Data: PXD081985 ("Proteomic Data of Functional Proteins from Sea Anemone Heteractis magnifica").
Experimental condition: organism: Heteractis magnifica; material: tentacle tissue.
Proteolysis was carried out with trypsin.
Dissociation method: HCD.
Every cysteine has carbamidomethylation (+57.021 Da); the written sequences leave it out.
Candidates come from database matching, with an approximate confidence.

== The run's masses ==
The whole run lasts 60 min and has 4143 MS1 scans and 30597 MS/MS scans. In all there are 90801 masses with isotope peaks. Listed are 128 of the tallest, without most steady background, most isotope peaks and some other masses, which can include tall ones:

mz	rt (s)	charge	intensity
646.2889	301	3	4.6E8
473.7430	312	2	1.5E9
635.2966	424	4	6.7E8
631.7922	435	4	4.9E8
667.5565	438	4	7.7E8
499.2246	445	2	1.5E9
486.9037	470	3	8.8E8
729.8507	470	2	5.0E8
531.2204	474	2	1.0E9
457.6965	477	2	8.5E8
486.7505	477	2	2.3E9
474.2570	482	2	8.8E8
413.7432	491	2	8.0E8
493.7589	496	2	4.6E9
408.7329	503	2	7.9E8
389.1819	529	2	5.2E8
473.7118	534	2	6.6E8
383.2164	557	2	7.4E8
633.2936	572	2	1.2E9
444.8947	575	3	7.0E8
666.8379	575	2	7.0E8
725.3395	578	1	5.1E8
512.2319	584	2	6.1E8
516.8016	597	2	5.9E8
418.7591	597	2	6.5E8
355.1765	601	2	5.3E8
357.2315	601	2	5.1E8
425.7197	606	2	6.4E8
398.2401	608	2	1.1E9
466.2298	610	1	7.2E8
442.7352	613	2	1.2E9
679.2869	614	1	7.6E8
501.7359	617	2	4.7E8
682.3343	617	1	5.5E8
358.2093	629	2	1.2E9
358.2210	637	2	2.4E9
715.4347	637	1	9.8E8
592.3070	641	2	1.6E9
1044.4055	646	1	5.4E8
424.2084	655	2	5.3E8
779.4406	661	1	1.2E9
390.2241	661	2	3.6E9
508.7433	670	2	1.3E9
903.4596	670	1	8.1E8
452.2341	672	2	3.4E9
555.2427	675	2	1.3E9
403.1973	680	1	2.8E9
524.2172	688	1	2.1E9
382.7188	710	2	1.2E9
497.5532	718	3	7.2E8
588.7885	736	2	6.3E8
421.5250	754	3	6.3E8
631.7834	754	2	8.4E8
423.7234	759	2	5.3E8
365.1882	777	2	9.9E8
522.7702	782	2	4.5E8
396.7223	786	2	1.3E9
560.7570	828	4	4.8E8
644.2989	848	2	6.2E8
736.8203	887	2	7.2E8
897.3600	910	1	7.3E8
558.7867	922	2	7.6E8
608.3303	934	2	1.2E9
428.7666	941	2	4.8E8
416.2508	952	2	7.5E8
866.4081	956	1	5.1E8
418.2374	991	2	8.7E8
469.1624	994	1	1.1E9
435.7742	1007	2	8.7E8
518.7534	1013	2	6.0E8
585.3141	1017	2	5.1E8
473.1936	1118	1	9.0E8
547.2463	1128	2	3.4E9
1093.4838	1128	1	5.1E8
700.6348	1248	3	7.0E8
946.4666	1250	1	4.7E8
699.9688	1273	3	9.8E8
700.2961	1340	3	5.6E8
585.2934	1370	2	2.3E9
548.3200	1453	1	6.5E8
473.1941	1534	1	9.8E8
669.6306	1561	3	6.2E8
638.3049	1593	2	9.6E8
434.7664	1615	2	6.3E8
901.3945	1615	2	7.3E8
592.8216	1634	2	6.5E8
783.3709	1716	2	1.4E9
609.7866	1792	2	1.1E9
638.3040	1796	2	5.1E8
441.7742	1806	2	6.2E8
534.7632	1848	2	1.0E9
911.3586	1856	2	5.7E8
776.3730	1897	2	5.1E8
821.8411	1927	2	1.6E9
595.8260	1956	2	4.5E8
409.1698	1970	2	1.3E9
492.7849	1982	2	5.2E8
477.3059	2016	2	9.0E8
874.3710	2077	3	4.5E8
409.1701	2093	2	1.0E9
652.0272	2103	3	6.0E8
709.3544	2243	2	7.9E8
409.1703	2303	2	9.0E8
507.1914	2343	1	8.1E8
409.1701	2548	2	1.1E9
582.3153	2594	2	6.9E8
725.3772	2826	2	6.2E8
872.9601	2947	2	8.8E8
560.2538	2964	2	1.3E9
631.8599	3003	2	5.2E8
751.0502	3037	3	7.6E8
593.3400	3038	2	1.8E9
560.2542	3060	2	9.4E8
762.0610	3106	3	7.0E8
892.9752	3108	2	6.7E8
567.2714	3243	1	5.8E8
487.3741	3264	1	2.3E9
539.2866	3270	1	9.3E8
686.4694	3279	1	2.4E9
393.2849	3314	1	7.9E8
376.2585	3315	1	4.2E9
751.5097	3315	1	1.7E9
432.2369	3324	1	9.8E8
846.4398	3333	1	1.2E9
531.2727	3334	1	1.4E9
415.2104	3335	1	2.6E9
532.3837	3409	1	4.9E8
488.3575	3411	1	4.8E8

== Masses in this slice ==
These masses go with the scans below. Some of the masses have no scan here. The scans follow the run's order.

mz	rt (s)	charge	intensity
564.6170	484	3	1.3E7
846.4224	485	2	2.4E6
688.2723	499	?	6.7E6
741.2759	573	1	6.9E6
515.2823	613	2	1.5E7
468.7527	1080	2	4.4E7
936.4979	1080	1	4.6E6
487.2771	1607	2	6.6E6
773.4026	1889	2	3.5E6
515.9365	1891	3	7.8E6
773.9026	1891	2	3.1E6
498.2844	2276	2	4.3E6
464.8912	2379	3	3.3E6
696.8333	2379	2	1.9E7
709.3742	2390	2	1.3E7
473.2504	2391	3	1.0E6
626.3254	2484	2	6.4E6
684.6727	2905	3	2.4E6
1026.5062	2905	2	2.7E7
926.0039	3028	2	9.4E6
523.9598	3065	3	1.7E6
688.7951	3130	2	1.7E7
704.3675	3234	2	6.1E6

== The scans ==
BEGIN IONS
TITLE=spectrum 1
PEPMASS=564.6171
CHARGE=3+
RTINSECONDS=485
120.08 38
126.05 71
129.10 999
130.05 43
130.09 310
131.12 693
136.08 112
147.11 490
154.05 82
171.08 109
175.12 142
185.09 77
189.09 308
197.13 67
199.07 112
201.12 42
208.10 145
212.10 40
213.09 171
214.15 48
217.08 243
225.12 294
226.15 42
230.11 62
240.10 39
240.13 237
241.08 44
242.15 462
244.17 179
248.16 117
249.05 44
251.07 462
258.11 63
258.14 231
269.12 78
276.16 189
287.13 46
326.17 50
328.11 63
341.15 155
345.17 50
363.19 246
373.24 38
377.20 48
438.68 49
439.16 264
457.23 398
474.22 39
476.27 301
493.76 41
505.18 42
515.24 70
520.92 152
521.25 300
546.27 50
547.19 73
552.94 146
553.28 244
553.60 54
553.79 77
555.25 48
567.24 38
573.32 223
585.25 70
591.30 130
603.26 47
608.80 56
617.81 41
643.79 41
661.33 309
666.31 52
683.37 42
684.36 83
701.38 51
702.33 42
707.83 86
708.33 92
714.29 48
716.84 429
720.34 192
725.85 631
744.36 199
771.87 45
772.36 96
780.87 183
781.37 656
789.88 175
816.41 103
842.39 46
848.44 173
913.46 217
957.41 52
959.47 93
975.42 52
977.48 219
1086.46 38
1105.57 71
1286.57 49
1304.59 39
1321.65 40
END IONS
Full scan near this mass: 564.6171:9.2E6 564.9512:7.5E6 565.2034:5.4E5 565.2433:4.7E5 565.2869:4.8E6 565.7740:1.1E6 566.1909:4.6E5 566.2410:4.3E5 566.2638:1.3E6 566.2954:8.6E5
Leading candidate: LQESEKEKEDLSEK
Match confidence: 99%
Peaks accounted for:
147.11,y1
276.16,y2
363.19,y3
476.27,y4
591.30,y5
720.34,y6
848.44,y7
977.48,y8
1105.57,y9
617.81,y10++
1321.65,y11
661.33,y11++
725.85,y12++
789.88,y13++
242.15,b2
129.10,y1-H2O
130.09,y1-NH3
258.14,y2-H2O
345.17,y3-H2O
702.33,y6-H2O
959.47,y8-H2O
608.80,y10-H2O++
716.84,y12-H2O++
780.87,y13-H2O++
781.37,y13-NH3++
225.12,b2-NH3
214.15,a2
189.09,internal ES-CO
199.07,internal ES-H2O
201.12,internal LS
217.08,internal ES
230.11,internal QE-CO
240.10,internal QE-H2O
258.11,internal QE

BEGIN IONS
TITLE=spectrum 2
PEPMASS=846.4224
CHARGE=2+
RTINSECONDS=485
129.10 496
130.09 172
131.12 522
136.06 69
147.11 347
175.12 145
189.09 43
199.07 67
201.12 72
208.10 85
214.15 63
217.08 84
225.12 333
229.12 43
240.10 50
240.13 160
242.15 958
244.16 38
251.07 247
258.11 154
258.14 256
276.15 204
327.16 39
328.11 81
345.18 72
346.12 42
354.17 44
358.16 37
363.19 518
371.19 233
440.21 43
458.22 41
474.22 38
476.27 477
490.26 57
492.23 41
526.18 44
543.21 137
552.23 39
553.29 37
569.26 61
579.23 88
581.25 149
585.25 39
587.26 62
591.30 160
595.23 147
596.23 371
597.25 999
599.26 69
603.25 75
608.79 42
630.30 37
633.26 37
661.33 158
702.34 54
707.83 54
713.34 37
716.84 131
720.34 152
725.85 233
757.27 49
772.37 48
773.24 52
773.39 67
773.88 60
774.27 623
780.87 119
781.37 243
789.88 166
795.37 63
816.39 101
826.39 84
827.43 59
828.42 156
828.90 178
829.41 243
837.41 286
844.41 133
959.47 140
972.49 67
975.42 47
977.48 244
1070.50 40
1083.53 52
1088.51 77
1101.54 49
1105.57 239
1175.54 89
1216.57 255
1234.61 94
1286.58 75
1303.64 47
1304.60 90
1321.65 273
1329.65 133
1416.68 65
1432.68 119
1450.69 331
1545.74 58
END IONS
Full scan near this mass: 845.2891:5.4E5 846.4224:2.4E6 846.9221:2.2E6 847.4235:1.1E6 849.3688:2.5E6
Same neutral mass as scan 1, at another charge and at about the same time. Recurring here: scan 1's y5, y6, y8, y9, y11, y11++, y12++ and y13++.
Leading candidate: LQESEKEKEDLSEK
Match confidence: 99%
Peaks accounted for:
147.11,y1
276.15,y2
363.19,y3
476.27,y4
591.30,y5
720.34,y6
977.48,y8
1105.57,y9
553.29,y9++
1234.61,y10
1321.65,y11
661.33,y11++
1450.69,y12
725.85,y12++
789.88,y13++
242.15,b2
371.19,b3
458.22,b4
587.26,b5
844.41,b7
972.49,b8
1101.54,b9
1216.57,b10
608.79,b10++
1329.65,b11
1416.68,b12
129.10,y1-H2O
130.09,y1-NH3
258.14,y2-H2O
345.18,y3-H2O
702.34,y6-H2O
959.47,y8-H2O
1303.64,y11-H2O
1432.68,y12-H2O
716.84,y12-H2O++
780.87,y13-H2O++
781.37,y13-NH3++
225.12,b2-NH3
354.17,b3-NH3
440.21,b4-H2O
569.26,b5-H2O
826.39,b7-H2O
1083.53,b9-H2O
214.15,a2
837.41,prec-H2O++
189.09,internal ES-CO
199.07,internal ES-H2O
201.12,internal LS
217.08,internal ES
229.12,internal DL
240.10,internal QE-H2O
258.11,internal QE
328.11,internal ESE-H2O
346.12,internal ESE
358.16,internal EDL
474.22,internal ESEK

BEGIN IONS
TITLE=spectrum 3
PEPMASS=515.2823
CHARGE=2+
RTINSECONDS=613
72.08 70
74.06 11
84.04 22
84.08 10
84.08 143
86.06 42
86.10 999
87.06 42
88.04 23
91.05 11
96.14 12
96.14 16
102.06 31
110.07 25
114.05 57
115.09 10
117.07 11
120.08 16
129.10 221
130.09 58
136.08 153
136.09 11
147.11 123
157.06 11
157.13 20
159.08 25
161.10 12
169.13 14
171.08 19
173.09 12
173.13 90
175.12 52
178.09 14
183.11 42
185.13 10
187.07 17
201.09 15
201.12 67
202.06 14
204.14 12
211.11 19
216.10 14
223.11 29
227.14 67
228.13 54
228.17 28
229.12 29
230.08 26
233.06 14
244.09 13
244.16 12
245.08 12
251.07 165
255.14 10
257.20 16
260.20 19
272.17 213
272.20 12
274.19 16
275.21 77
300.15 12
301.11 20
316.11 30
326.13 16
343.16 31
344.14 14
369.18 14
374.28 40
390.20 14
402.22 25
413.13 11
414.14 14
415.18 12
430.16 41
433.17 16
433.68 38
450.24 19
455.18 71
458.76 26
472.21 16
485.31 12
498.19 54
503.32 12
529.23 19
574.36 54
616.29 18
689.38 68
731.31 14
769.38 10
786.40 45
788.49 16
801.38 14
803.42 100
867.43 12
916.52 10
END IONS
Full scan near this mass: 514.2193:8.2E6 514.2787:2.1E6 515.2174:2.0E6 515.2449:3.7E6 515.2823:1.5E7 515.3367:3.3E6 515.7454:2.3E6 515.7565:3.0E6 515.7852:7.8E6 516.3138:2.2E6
Leading candidate: (+26)-SINDAEVKK
Match confidence: 85%
Also possible: other (prob. 15%)
Peaks accounted for:
147.11,y1
275.21,y2
374.28,y3
503.32,y4
574.36,y5
689.38,y6
803.42,y7
402.22,y7++
916.52,y8
458.76,y8++
114.05,b1
227.14,b2
129.10,y1-H2O
130.09,y1-NH3
257.20,y2-H2O
485.31,y4-H2O
786.40,y7-NH3
450.24,y8-NH3++
86.06,a1
159.08,internal DA-CO
173.09,internal AE-CO
187.07,internal DA
201.09,internal AE
201.12,internal EV-CO
211.11,internal EV-H2O
228.13,internal IN
228.17,internal VK
229.12,internal EV
230.08,internal ND
300.15,internal AEV
301.11,internal NDA
316.11,internal DAE
343.16,internal IND
415.18,internal DAEV
430.16,internal NDAE
72.08,V immonium
84.04,E-H2O immonium
84.08,K-NH3 immonium
86.10,L/I immonium
87.06,N immonium
88.04,D immonium
102.06,E immonium

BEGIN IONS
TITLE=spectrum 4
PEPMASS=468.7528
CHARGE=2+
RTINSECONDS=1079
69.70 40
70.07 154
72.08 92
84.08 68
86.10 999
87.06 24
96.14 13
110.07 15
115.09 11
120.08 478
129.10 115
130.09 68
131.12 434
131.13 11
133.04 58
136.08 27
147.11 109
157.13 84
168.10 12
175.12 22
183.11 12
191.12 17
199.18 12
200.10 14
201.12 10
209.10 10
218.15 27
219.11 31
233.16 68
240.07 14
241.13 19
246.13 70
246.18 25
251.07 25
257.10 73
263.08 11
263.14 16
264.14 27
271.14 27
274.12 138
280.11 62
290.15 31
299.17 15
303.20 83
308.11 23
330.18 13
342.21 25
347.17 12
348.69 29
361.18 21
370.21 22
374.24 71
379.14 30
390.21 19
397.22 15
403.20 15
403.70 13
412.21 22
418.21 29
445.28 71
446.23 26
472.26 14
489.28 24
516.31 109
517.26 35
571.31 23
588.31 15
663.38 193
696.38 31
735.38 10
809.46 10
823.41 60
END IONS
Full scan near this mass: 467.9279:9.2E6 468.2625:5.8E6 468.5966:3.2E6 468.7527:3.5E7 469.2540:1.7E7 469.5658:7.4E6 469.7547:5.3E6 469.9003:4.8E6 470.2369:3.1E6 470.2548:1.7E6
Leading candidate: LCFAAAGVK
Match confidence: 99%
Peaks accounted for:
147.11,y1
246.18,y2
303.20,y3
374.24,y4
445.28,y5
516.31,y6
663.38,y7
823.41,y8
412.21,y8++
274.12,b2
129.10,y1-H2O
130.09,y1-NH3
403.70,y8-NH3++
246.13,a2
191.12,internal FA-CO
200.10,internal AAG
219.11,internal FA
271.14,internal AAAG
280.11,internal CF-CO
290.15,internal FAA
299.17,internal AAGV
308.11,internal CF
361.18,internal FAAA
379.14,internal CFA
72.08,V immonium
84.08,K-NH3 immonium
86.10,L/I immonium
120.08,F immonium
133.04,C(cam) immonium

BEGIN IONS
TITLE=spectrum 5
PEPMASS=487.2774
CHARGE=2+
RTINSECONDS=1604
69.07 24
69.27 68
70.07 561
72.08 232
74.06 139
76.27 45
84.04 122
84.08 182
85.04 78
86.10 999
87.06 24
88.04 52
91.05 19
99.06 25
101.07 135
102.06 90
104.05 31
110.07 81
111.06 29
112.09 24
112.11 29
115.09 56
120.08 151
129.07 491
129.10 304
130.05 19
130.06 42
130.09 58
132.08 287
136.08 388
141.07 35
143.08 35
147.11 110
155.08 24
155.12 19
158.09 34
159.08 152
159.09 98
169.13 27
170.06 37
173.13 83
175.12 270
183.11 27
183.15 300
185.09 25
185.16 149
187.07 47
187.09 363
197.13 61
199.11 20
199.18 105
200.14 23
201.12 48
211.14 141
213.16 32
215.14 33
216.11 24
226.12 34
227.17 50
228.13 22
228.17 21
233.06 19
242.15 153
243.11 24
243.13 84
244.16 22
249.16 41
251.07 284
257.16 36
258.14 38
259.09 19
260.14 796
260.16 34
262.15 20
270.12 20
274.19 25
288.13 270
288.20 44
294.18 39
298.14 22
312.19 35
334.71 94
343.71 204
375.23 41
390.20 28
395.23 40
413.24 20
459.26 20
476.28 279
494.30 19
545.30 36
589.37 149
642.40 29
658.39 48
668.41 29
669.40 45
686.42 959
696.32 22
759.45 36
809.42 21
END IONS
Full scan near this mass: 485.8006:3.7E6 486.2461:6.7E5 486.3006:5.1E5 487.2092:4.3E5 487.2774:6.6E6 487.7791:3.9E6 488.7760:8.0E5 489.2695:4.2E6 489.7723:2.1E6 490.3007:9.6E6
Leading candidate: TWPLTTVR
Match confidence: 99%
Peaks accounted for:
175.12,y1
274.19,y2
375.23,y3
476.28,y4
589.37,y5
686.42,y6
343.71,y6++
288.13,b2
158.09,y1-NH3
257.16,y2-NH3
459.26,y4-NH3
668.41,y6-H2O
669.40,y6-NH3
334.71,y6-H2O++
270.12,b2-H2O
74.06,a1
260.14,a2
173.13,internal TV-CO
183.11,internal TV-H2O
183.15,internal PL-CO
197.13,internal LT-H2O
201.12,internal TV
211.14,internal PL
215.14,internal LT
294.18,internal PLT-H2O
312.19,internal PLT
413.24,internal PLTT
70.07,P immonium
72.08,V immonium
86.10,L/I immonium
112.09,R-NH3 immonium
159.09,W immonium

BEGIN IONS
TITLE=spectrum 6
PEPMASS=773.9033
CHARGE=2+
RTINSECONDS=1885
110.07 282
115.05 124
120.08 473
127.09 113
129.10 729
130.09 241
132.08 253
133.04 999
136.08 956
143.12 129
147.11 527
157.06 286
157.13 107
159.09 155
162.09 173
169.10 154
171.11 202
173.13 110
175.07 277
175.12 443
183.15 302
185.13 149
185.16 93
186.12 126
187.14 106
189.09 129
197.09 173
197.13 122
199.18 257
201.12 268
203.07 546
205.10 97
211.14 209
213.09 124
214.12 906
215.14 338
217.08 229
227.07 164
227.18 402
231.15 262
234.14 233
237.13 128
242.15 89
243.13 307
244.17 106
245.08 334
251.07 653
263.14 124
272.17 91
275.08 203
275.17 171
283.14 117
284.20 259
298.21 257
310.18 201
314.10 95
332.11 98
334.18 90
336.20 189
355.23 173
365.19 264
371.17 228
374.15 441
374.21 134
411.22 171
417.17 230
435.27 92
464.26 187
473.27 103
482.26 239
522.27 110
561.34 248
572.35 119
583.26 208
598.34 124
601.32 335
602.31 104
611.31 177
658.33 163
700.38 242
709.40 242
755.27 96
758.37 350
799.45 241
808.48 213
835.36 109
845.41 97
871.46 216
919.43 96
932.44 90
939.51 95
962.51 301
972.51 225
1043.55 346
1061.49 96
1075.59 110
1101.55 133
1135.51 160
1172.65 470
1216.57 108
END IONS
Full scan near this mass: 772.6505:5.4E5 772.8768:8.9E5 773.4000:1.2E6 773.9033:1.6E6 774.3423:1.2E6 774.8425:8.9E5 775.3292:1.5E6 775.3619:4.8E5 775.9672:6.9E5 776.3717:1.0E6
Leading candidate: VNCPLYVVHVMSK isolated at M+1
Match confidence: 99%
Peaks accounted for:
147.11,y1
234.14,y2
365.19,y3
464.26,y4
601.32,y5
700.38,y6
799.45,y7
962.51,y8
1075.59,y9
1172.65,y10
214.12,b2
374.15,b3
129.10,y1-H2O
130.09,y1-NH3
658.33,y11-NH3++
197.09,b2-NH3
186.12,a2
336.20,internal VVH
371.17,internal CPL
374.21,internal PLY
435.27,internal VVHV
473.27,internal PLYV
572.35,internal PLYVV
709.40,internal PLYVVH
110.07,H immonium
133.04,C(cam) immonium
136.08,Y immonium

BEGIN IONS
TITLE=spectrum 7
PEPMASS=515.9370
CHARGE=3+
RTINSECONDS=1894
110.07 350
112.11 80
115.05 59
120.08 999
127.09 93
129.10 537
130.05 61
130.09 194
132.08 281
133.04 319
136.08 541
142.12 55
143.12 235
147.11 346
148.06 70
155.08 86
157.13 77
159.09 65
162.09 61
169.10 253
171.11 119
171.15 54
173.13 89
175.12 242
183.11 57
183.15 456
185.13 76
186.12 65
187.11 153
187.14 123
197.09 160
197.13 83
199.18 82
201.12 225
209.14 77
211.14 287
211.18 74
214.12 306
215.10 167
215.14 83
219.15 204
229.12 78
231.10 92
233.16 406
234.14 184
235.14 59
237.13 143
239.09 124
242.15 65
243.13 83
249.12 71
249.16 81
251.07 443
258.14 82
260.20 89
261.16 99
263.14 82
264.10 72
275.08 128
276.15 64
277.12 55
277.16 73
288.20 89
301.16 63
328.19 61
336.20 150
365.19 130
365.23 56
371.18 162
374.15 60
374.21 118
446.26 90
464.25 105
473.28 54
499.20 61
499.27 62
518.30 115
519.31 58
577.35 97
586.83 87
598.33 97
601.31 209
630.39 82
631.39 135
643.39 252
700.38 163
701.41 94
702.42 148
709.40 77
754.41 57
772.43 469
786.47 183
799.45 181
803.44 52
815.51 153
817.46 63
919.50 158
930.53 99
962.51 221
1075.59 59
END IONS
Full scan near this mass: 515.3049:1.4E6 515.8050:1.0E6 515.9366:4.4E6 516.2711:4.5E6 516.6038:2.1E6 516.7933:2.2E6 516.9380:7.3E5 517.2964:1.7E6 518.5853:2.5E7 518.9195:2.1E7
Leading candidate: VNCPLYVVHVMSK
Match confidence: 99%
Peaks accounted for:
147.11,y1
234.14,y2
365.19,y3
464.25,y4
601.31,y5
301.16,y5++
700.38,y6
799.45,y7
962.51,y8
1075.59,y9
586.83,y10++
214.12,b2
374.15,b3
129.10,y1-H2O
130.09,y1-NH3
197.09,b2-NH3
186.12,a2
336.20,internal VVH
371.18,internal CPL
374.21,internal PLY
473.28,internal PLYV
499.27,internal YVVH
110.07,H immonium
133.04,C(cam) immonium
136.08,Y immonium

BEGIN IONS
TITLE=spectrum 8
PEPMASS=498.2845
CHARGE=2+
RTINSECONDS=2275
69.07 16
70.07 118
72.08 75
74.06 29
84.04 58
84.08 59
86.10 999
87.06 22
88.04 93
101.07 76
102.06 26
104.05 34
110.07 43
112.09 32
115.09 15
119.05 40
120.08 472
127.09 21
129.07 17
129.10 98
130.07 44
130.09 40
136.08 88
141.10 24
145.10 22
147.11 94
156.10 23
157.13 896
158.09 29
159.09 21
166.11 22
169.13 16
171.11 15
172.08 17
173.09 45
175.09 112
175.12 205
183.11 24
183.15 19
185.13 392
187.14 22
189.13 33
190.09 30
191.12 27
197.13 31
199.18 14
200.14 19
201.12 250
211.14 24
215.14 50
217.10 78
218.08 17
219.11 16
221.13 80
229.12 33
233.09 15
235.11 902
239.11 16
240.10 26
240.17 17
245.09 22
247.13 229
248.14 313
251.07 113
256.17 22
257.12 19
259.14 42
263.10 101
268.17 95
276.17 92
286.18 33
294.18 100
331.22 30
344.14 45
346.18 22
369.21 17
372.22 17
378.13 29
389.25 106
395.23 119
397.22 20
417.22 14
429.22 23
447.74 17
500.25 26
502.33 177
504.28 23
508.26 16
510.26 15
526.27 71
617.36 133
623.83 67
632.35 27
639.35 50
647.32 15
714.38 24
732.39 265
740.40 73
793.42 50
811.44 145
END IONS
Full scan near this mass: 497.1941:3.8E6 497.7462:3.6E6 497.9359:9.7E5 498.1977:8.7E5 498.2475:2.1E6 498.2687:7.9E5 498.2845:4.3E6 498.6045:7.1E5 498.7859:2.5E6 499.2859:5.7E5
Leading candidate: ALATLMTFK
Match confidence: 99%
Peaks accounted for:
147.11,y1
294.18,y2
395.23,y3
526.27,y4
639.35,y5
740.40,y6
811.44,y7
185.13,b2
256.17,b3
129.10,y1-H2O
130.09,y1-NH3
508.26,y4-H2O
793.42,y7-H2O
397.22,y7-H2O++
157.13,a2
268.17,internal LAT-H2O
286.18,internal LAT
346.18,internal TLM
417.22,internal ATLM
74.06,T immonium
84.08,K-NH3 immonium
86.10,L/I immonium
104.05,M immonium
120.08,F immonium

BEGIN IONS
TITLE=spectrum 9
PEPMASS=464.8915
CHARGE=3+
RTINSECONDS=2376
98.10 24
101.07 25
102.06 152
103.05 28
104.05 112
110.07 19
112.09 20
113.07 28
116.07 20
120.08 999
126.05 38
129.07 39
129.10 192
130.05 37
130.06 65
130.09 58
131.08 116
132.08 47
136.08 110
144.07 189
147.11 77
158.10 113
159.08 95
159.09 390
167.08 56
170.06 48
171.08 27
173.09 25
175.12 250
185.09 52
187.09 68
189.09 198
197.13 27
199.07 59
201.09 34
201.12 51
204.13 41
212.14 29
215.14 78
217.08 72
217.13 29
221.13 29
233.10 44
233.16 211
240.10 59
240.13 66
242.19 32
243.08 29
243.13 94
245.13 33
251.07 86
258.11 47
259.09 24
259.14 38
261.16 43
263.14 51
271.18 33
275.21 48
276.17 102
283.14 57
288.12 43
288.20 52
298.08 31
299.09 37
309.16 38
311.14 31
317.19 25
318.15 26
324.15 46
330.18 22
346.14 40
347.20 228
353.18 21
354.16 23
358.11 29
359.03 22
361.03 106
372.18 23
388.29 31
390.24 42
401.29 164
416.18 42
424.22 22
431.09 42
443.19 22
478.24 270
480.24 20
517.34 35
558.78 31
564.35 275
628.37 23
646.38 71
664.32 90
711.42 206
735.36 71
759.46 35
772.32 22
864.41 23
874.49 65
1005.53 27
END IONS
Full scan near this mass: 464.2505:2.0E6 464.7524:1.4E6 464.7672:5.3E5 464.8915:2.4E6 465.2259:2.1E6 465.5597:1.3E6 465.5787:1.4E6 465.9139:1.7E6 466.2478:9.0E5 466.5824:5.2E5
Leading candidate: SAEQLEAWMATR
Match confidence: 99%
Peaks accounted for:
175.12,y1
276.17,y2
347.20,y3
478.24,y4
664.32,y5
735.36,y6
864.41,y7
159.08,b2
288.12,b3
416.18,b4
259.14,y2-NH3
330.18,y3-NH3
324.15,y5-NH3++
480.24,y8-H2O++
131.08,a2
101.07,Q immonium
102.06,E immonium
104.05,M immonium
112.09,R-NH3 immonium
159.09,W immonium

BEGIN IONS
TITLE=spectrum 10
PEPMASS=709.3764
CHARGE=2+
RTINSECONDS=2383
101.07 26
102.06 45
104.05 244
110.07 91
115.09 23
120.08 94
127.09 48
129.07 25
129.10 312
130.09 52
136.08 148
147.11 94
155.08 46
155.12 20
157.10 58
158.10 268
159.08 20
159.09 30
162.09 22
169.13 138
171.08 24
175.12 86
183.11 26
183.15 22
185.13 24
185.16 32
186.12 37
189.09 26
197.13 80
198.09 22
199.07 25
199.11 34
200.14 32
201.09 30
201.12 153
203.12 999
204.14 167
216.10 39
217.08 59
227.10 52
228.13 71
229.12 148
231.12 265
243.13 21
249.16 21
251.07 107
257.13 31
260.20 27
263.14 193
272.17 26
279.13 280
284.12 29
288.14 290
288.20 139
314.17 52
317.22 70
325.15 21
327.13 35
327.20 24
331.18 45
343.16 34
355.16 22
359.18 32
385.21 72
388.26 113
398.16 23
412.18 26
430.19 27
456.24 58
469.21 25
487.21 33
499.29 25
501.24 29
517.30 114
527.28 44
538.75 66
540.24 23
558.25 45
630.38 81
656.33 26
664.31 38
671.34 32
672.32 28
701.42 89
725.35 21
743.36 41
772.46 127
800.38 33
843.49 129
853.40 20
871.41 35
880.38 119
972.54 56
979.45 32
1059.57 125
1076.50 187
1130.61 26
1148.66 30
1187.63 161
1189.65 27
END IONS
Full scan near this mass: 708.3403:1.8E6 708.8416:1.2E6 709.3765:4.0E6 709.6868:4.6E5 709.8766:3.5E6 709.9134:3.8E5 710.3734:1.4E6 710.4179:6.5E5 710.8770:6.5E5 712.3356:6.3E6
Leading candidate: MVGASEAAAIEAIGK
Match confidence: 90%
Peaks accounted for:
147.11,y1
204.14,y2
317.22,y3
388.26,y4
517.30,y5
630.38,y6
701.42,y7
772.46,y8
843.49,y9
972.54,y10
1059.57,y11
1130.61,y12
1187.63,y13
231.12,b2
288.14,b3
359.18,b4
129.10,y1-H2O
130.09,y1-NH3
186.12,y2-H2O
203.12,a2
331.18,a4
101.07,internal GA-CO
129.07,internal GA
157.10,internal VG
159.08,internal AS
185.13,internal AI
189.09,internal SE-CO
198.09,internal GAS-H2O
199.07,internal SE-H2O
201.09,internal EA
216.10,internal GAS
217.08,internal SE
228.13,internal VGA
243.13,internal IE
314.17,internal AIE
327.20,internal AAAI
343.16,internal EAAA
385.21,internal AAIE
102.06,E immonium
104.05,M immonium

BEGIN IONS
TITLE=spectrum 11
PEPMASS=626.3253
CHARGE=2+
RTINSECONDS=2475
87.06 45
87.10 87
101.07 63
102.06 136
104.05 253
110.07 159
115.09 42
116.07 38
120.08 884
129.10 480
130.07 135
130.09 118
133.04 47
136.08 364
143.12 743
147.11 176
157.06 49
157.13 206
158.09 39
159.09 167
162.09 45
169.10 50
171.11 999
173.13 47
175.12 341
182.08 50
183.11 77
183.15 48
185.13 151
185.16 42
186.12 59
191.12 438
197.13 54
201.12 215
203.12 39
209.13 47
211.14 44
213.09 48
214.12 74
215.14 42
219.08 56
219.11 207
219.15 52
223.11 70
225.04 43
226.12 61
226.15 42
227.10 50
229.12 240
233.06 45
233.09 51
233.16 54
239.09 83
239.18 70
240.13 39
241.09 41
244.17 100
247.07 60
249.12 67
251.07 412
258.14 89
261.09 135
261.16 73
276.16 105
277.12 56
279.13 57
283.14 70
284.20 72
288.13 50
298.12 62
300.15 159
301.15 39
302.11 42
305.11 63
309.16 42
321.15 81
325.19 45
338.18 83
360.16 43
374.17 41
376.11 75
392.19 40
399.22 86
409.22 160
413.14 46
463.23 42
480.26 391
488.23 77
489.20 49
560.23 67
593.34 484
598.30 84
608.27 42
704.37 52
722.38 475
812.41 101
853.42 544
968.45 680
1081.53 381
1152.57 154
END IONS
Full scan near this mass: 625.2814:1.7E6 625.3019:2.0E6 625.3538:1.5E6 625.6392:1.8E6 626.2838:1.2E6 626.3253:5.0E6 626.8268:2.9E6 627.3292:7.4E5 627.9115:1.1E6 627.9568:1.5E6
Leading candidate: VALDMEIAAYR
Match confidence: 99%
Peaks accounted for:
175.12,y1
338.18,y2
409.22,y3
480.26,y4
593.34,y5
722.38,y6
853.42,y7
968.45,y8
1081.53,y9
1152.57,y10
171.11,b2
284.20,b3
399.22,b4
158.09,y1-NH3
321.15,y2-NH3
392.19,y3-NH3
463.23,y4-NH3
704.37,y6-H2O
143.12,a2
157.13,internal AL-CO
185.13,internal AL
201.12,internal LD-CO
219.08,internal DM-CO
229.12,internal LD
233.09,internal ME-CO
247.07,internal DM
261.09,internal ME
300.15,internal ALD
360.16,internal LDM
374.17,internal MEI
489.20,internal LDME
102.06,E immonium
104.05,M immonium
136.08,Y immonium

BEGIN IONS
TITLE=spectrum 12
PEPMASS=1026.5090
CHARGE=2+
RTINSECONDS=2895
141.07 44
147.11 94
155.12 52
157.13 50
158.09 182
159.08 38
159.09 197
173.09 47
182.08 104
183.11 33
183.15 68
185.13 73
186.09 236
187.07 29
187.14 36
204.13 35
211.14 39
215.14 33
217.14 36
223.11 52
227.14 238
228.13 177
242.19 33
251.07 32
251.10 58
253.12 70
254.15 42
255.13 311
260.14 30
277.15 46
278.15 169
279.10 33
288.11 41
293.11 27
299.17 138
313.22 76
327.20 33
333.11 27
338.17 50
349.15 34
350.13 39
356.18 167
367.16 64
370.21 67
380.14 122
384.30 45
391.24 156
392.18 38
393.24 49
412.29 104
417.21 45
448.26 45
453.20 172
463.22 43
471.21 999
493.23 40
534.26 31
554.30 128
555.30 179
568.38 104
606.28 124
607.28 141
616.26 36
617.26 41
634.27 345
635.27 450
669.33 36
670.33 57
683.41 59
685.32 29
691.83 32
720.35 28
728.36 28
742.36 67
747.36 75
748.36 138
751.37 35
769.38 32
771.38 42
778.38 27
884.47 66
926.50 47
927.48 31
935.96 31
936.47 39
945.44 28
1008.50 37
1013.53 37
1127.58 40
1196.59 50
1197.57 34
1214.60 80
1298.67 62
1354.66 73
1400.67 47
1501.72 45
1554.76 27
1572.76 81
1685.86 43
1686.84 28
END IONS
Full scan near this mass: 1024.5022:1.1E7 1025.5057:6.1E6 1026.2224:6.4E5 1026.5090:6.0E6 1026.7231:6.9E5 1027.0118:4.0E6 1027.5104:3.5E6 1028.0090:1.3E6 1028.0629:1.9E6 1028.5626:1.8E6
Leading candidate: KIAVGVDNESGGSWTALNAY
Match confidence: 99%
Peaks accounted for:
182.08,y1
253.12,y2
367.16,y3
242.19,b2
313.22,b3
412.29,b4
568.38,b6
683.41,b7
926.50,b9
1013.53,b10
1127.58,b12
1214.60,b13
1400.67,b14
1501.72,b15
751.37,b15++
1572.76,b16
1685.86,b17
935.96,b19++
349.15,y3-H2O
350.13,y3-NH3
463.22,y4-NH3
534.26,y5-NH3
1196.59,b13-H2O
1197.57,b13-NH3
691.83,b14-H2O++
742.36,b15-H2O++
1554.76,b16-H2O
384.30,a4
159.09,W immonium
936.47,b19++ 13C

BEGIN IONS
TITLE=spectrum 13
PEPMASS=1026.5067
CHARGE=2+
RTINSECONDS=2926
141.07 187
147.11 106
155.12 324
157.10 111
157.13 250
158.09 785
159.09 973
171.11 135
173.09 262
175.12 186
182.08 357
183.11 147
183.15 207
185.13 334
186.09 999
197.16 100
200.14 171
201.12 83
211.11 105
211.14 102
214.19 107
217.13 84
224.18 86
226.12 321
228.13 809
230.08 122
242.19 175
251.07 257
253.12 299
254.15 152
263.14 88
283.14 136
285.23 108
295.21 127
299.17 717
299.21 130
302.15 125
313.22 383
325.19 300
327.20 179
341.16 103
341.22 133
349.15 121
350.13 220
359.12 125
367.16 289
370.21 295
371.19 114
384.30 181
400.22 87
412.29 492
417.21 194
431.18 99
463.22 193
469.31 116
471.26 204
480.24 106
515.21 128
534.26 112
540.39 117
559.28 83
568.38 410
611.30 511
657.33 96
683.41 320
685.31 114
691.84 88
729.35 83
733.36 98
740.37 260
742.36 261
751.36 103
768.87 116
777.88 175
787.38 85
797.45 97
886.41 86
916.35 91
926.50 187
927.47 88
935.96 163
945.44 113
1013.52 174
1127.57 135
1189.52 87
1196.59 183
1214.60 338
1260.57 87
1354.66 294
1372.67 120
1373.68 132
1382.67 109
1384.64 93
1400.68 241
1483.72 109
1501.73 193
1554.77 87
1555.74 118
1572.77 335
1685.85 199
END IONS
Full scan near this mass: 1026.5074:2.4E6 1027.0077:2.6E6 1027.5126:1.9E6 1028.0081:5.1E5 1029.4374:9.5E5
Same precursor as scan 12. Shared peaks include scan 12's b15, b15++, b16, b17, b19++, y1, y2 and y3.
Leading candidate: KIAVGVDNESGGSWTALNAY
Match confidence: 99%
Peaks accounted for:
182.08,y1
253.12,y2
367.16,y3
480.24,y4
242.19,b2
313.22,b3
412.29,b4
469.31,b5
568.38,b6
683.41,b7
797.45,b8
926.50,b9
1013.52,b10
1127.57,b12
1214.60,b13
1400.68,b14
1501.73,b15
751.36,b15++
1572.77,b16
1685.85,b17
935.96,b19++
349.15,y3-H2O
350.13,y3-NH3
463.22,y4-NH3
534.26,y5-NH3
224.18,b2-H2O
295.21,b3-H2O
1196.59,b13-H2O
1382.67,b14-H2O
691.84,b14-H2O++
1483.72,b15-H2O
742.36,b15-H2O++
1554.77,b16-H2O
1555.74,b16-NH3
777.88,b16-H2O++
214.19,a2
285.23,a3
384.30,a4
540.39,a6
228.13,internal AVG
299.17,internal ALN
327.20,internal AVGV
341.22,internal IAVG
359.12,internal DNE
370.21,internal ALNA
371.19,internal VGVD
400.22,internal TALN
159.09,W immonium

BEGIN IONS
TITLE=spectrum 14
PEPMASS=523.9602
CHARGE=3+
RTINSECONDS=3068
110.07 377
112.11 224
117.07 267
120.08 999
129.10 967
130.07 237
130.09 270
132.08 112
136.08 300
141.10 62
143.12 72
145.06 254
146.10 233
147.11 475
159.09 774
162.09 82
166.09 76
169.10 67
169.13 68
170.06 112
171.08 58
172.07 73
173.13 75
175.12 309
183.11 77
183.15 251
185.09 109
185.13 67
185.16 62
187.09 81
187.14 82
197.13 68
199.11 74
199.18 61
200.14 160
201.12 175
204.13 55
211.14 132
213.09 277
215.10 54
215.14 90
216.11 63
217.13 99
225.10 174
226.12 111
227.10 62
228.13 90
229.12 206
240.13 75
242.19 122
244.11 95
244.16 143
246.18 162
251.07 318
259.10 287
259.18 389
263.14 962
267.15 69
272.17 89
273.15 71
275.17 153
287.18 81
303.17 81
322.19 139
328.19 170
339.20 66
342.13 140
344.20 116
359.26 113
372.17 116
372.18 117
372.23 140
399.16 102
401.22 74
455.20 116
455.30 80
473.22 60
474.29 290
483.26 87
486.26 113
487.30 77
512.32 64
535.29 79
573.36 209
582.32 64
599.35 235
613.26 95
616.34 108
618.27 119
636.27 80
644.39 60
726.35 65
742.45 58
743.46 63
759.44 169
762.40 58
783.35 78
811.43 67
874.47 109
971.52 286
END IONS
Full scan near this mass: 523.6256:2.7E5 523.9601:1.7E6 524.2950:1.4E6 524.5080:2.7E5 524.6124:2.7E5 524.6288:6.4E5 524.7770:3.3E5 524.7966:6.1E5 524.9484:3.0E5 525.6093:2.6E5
Leading candidate: SGNLKVPDWVDLVK
Match confidence: 99%
Peaks accounted for:
147.11,y1
246.18,y2
359.26,y3
474.29,y4
573.36,y5
759.44,y6
874.47,y7
971.52,y8
486.26,y8++
145.06,b2
259.10,b3
599.35,b6
811.43,b8
129.10,y1-H2O
130.09,y1-NH3
483.26,b5-NH3
582.32,b6-NH3
117.07,a2
328.19,internal VDL
399.16,internal PDW
455.30,internal NLKV
613.26,internal PDWVD
726.35,internal PDWVDL
159.09,W immonium

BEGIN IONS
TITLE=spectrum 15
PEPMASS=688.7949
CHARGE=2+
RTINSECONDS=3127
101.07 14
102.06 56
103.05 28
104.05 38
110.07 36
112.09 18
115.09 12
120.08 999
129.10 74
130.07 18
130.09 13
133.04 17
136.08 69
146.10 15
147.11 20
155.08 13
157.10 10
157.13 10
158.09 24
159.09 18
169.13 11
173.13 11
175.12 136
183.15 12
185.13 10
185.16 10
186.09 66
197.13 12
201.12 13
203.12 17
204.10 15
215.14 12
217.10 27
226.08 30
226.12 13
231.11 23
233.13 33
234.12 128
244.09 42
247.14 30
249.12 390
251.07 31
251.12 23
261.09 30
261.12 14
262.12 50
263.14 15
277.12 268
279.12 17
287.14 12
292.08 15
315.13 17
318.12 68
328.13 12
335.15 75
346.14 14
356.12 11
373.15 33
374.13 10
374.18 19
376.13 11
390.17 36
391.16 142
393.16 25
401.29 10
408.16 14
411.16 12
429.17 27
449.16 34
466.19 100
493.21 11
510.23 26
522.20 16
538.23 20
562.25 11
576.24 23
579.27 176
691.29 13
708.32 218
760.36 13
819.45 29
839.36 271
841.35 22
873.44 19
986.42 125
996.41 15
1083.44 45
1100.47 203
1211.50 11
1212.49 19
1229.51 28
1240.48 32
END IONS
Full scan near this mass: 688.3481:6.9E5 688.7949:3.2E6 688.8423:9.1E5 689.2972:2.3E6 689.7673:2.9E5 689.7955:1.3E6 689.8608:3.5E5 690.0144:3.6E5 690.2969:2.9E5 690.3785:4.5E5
Leading candidate: FENFMELMCR
Match confidence: 99%
Peaks accounted for:
175.12,y1
335.15,y2
466.19,y3
579.27,y4
708.32,y5
839.36,y6
986.42,y7
1100.47,y8
1229.51,y9
277.12,b2
391.16,b3
538.23,b4
158.09,y1-NH3
318.12,y2-NH3
449.16,y3-NH3
562.25,y4-NH3
691.29,y5-NH3
1083.44,y8-NH3
1211.50,y9-H2O
1212.49,y9-NH3
373.15,b3-H2O
249.12,a2
510.23,a4
226.08,internal EN-H2O
234.12,internal NF-CO
244.09,internal EN
251.12,internal FM-CO
261.09,internal ME
262.12,internal NF
279.12,internal FM
292.08,internal MC
374.18,internal MEL
393.16,internal NFM
408.16,internal FME
522.20,internal ENFM
102.06,E immonium
104.05,M immonium
112.09,R-NH3 immonium
120.08,F immonium
133.04,C(cam) immonium

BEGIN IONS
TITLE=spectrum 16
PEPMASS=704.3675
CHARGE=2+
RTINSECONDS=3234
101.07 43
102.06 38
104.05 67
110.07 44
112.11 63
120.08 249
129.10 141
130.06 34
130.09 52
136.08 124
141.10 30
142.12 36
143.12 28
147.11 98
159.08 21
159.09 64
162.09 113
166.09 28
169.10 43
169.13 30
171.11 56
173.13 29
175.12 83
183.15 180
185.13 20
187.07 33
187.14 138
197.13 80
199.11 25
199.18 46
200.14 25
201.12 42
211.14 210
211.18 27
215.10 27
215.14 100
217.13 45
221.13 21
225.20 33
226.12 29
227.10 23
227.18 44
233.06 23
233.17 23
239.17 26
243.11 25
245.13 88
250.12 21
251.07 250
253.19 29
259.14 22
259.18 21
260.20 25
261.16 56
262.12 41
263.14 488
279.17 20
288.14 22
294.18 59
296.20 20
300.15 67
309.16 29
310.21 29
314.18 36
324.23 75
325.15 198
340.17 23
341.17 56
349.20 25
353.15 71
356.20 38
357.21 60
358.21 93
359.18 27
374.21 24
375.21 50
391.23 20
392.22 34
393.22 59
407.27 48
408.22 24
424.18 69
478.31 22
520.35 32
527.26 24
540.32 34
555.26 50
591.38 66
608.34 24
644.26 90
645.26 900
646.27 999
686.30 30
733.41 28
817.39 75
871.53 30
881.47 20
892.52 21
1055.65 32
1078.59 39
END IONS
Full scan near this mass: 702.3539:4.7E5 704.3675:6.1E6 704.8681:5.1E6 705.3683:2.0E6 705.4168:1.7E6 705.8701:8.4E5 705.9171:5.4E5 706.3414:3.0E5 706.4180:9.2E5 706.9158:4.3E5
Leading candidate: unidentified

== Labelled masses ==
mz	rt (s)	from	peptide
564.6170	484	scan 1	LQESEKEKEDLSEK
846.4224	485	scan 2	LQESEKEKEDLSEK
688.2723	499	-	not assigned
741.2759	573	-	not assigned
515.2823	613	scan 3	(+26)-SINDAEVKK
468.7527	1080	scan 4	LCFAAAGVK
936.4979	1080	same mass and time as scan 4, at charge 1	LCFAAAGVK
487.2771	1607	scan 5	TWPLTTVR
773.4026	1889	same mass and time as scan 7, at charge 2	VNCPLYVVHVMSK
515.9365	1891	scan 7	VNCPLYVVHVMSK
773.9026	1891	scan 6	VNCPLYVVHVMSK isolated at M+1
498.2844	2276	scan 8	ALATLMTFK
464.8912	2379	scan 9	SAEQLEAWMATR
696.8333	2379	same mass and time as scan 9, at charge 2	SAEQLEAWMATR
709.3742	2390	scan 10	MVGASEAAAIEAIGK
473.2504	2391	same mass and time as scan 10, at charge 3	MVGASEAAAIEAIGK
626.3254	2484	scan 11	VALDMEIAAYR
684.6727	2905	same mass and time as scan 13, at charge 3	KIAVGVDNESGGSWTALNAY
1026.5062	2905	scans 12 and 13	KIAVGVDNESGGSWTALNAY
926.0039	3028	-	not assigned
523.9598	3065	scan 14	SGNLKVPDWVDLVK
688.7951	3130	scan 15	FENFMELMCR
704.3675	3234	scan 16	not assigned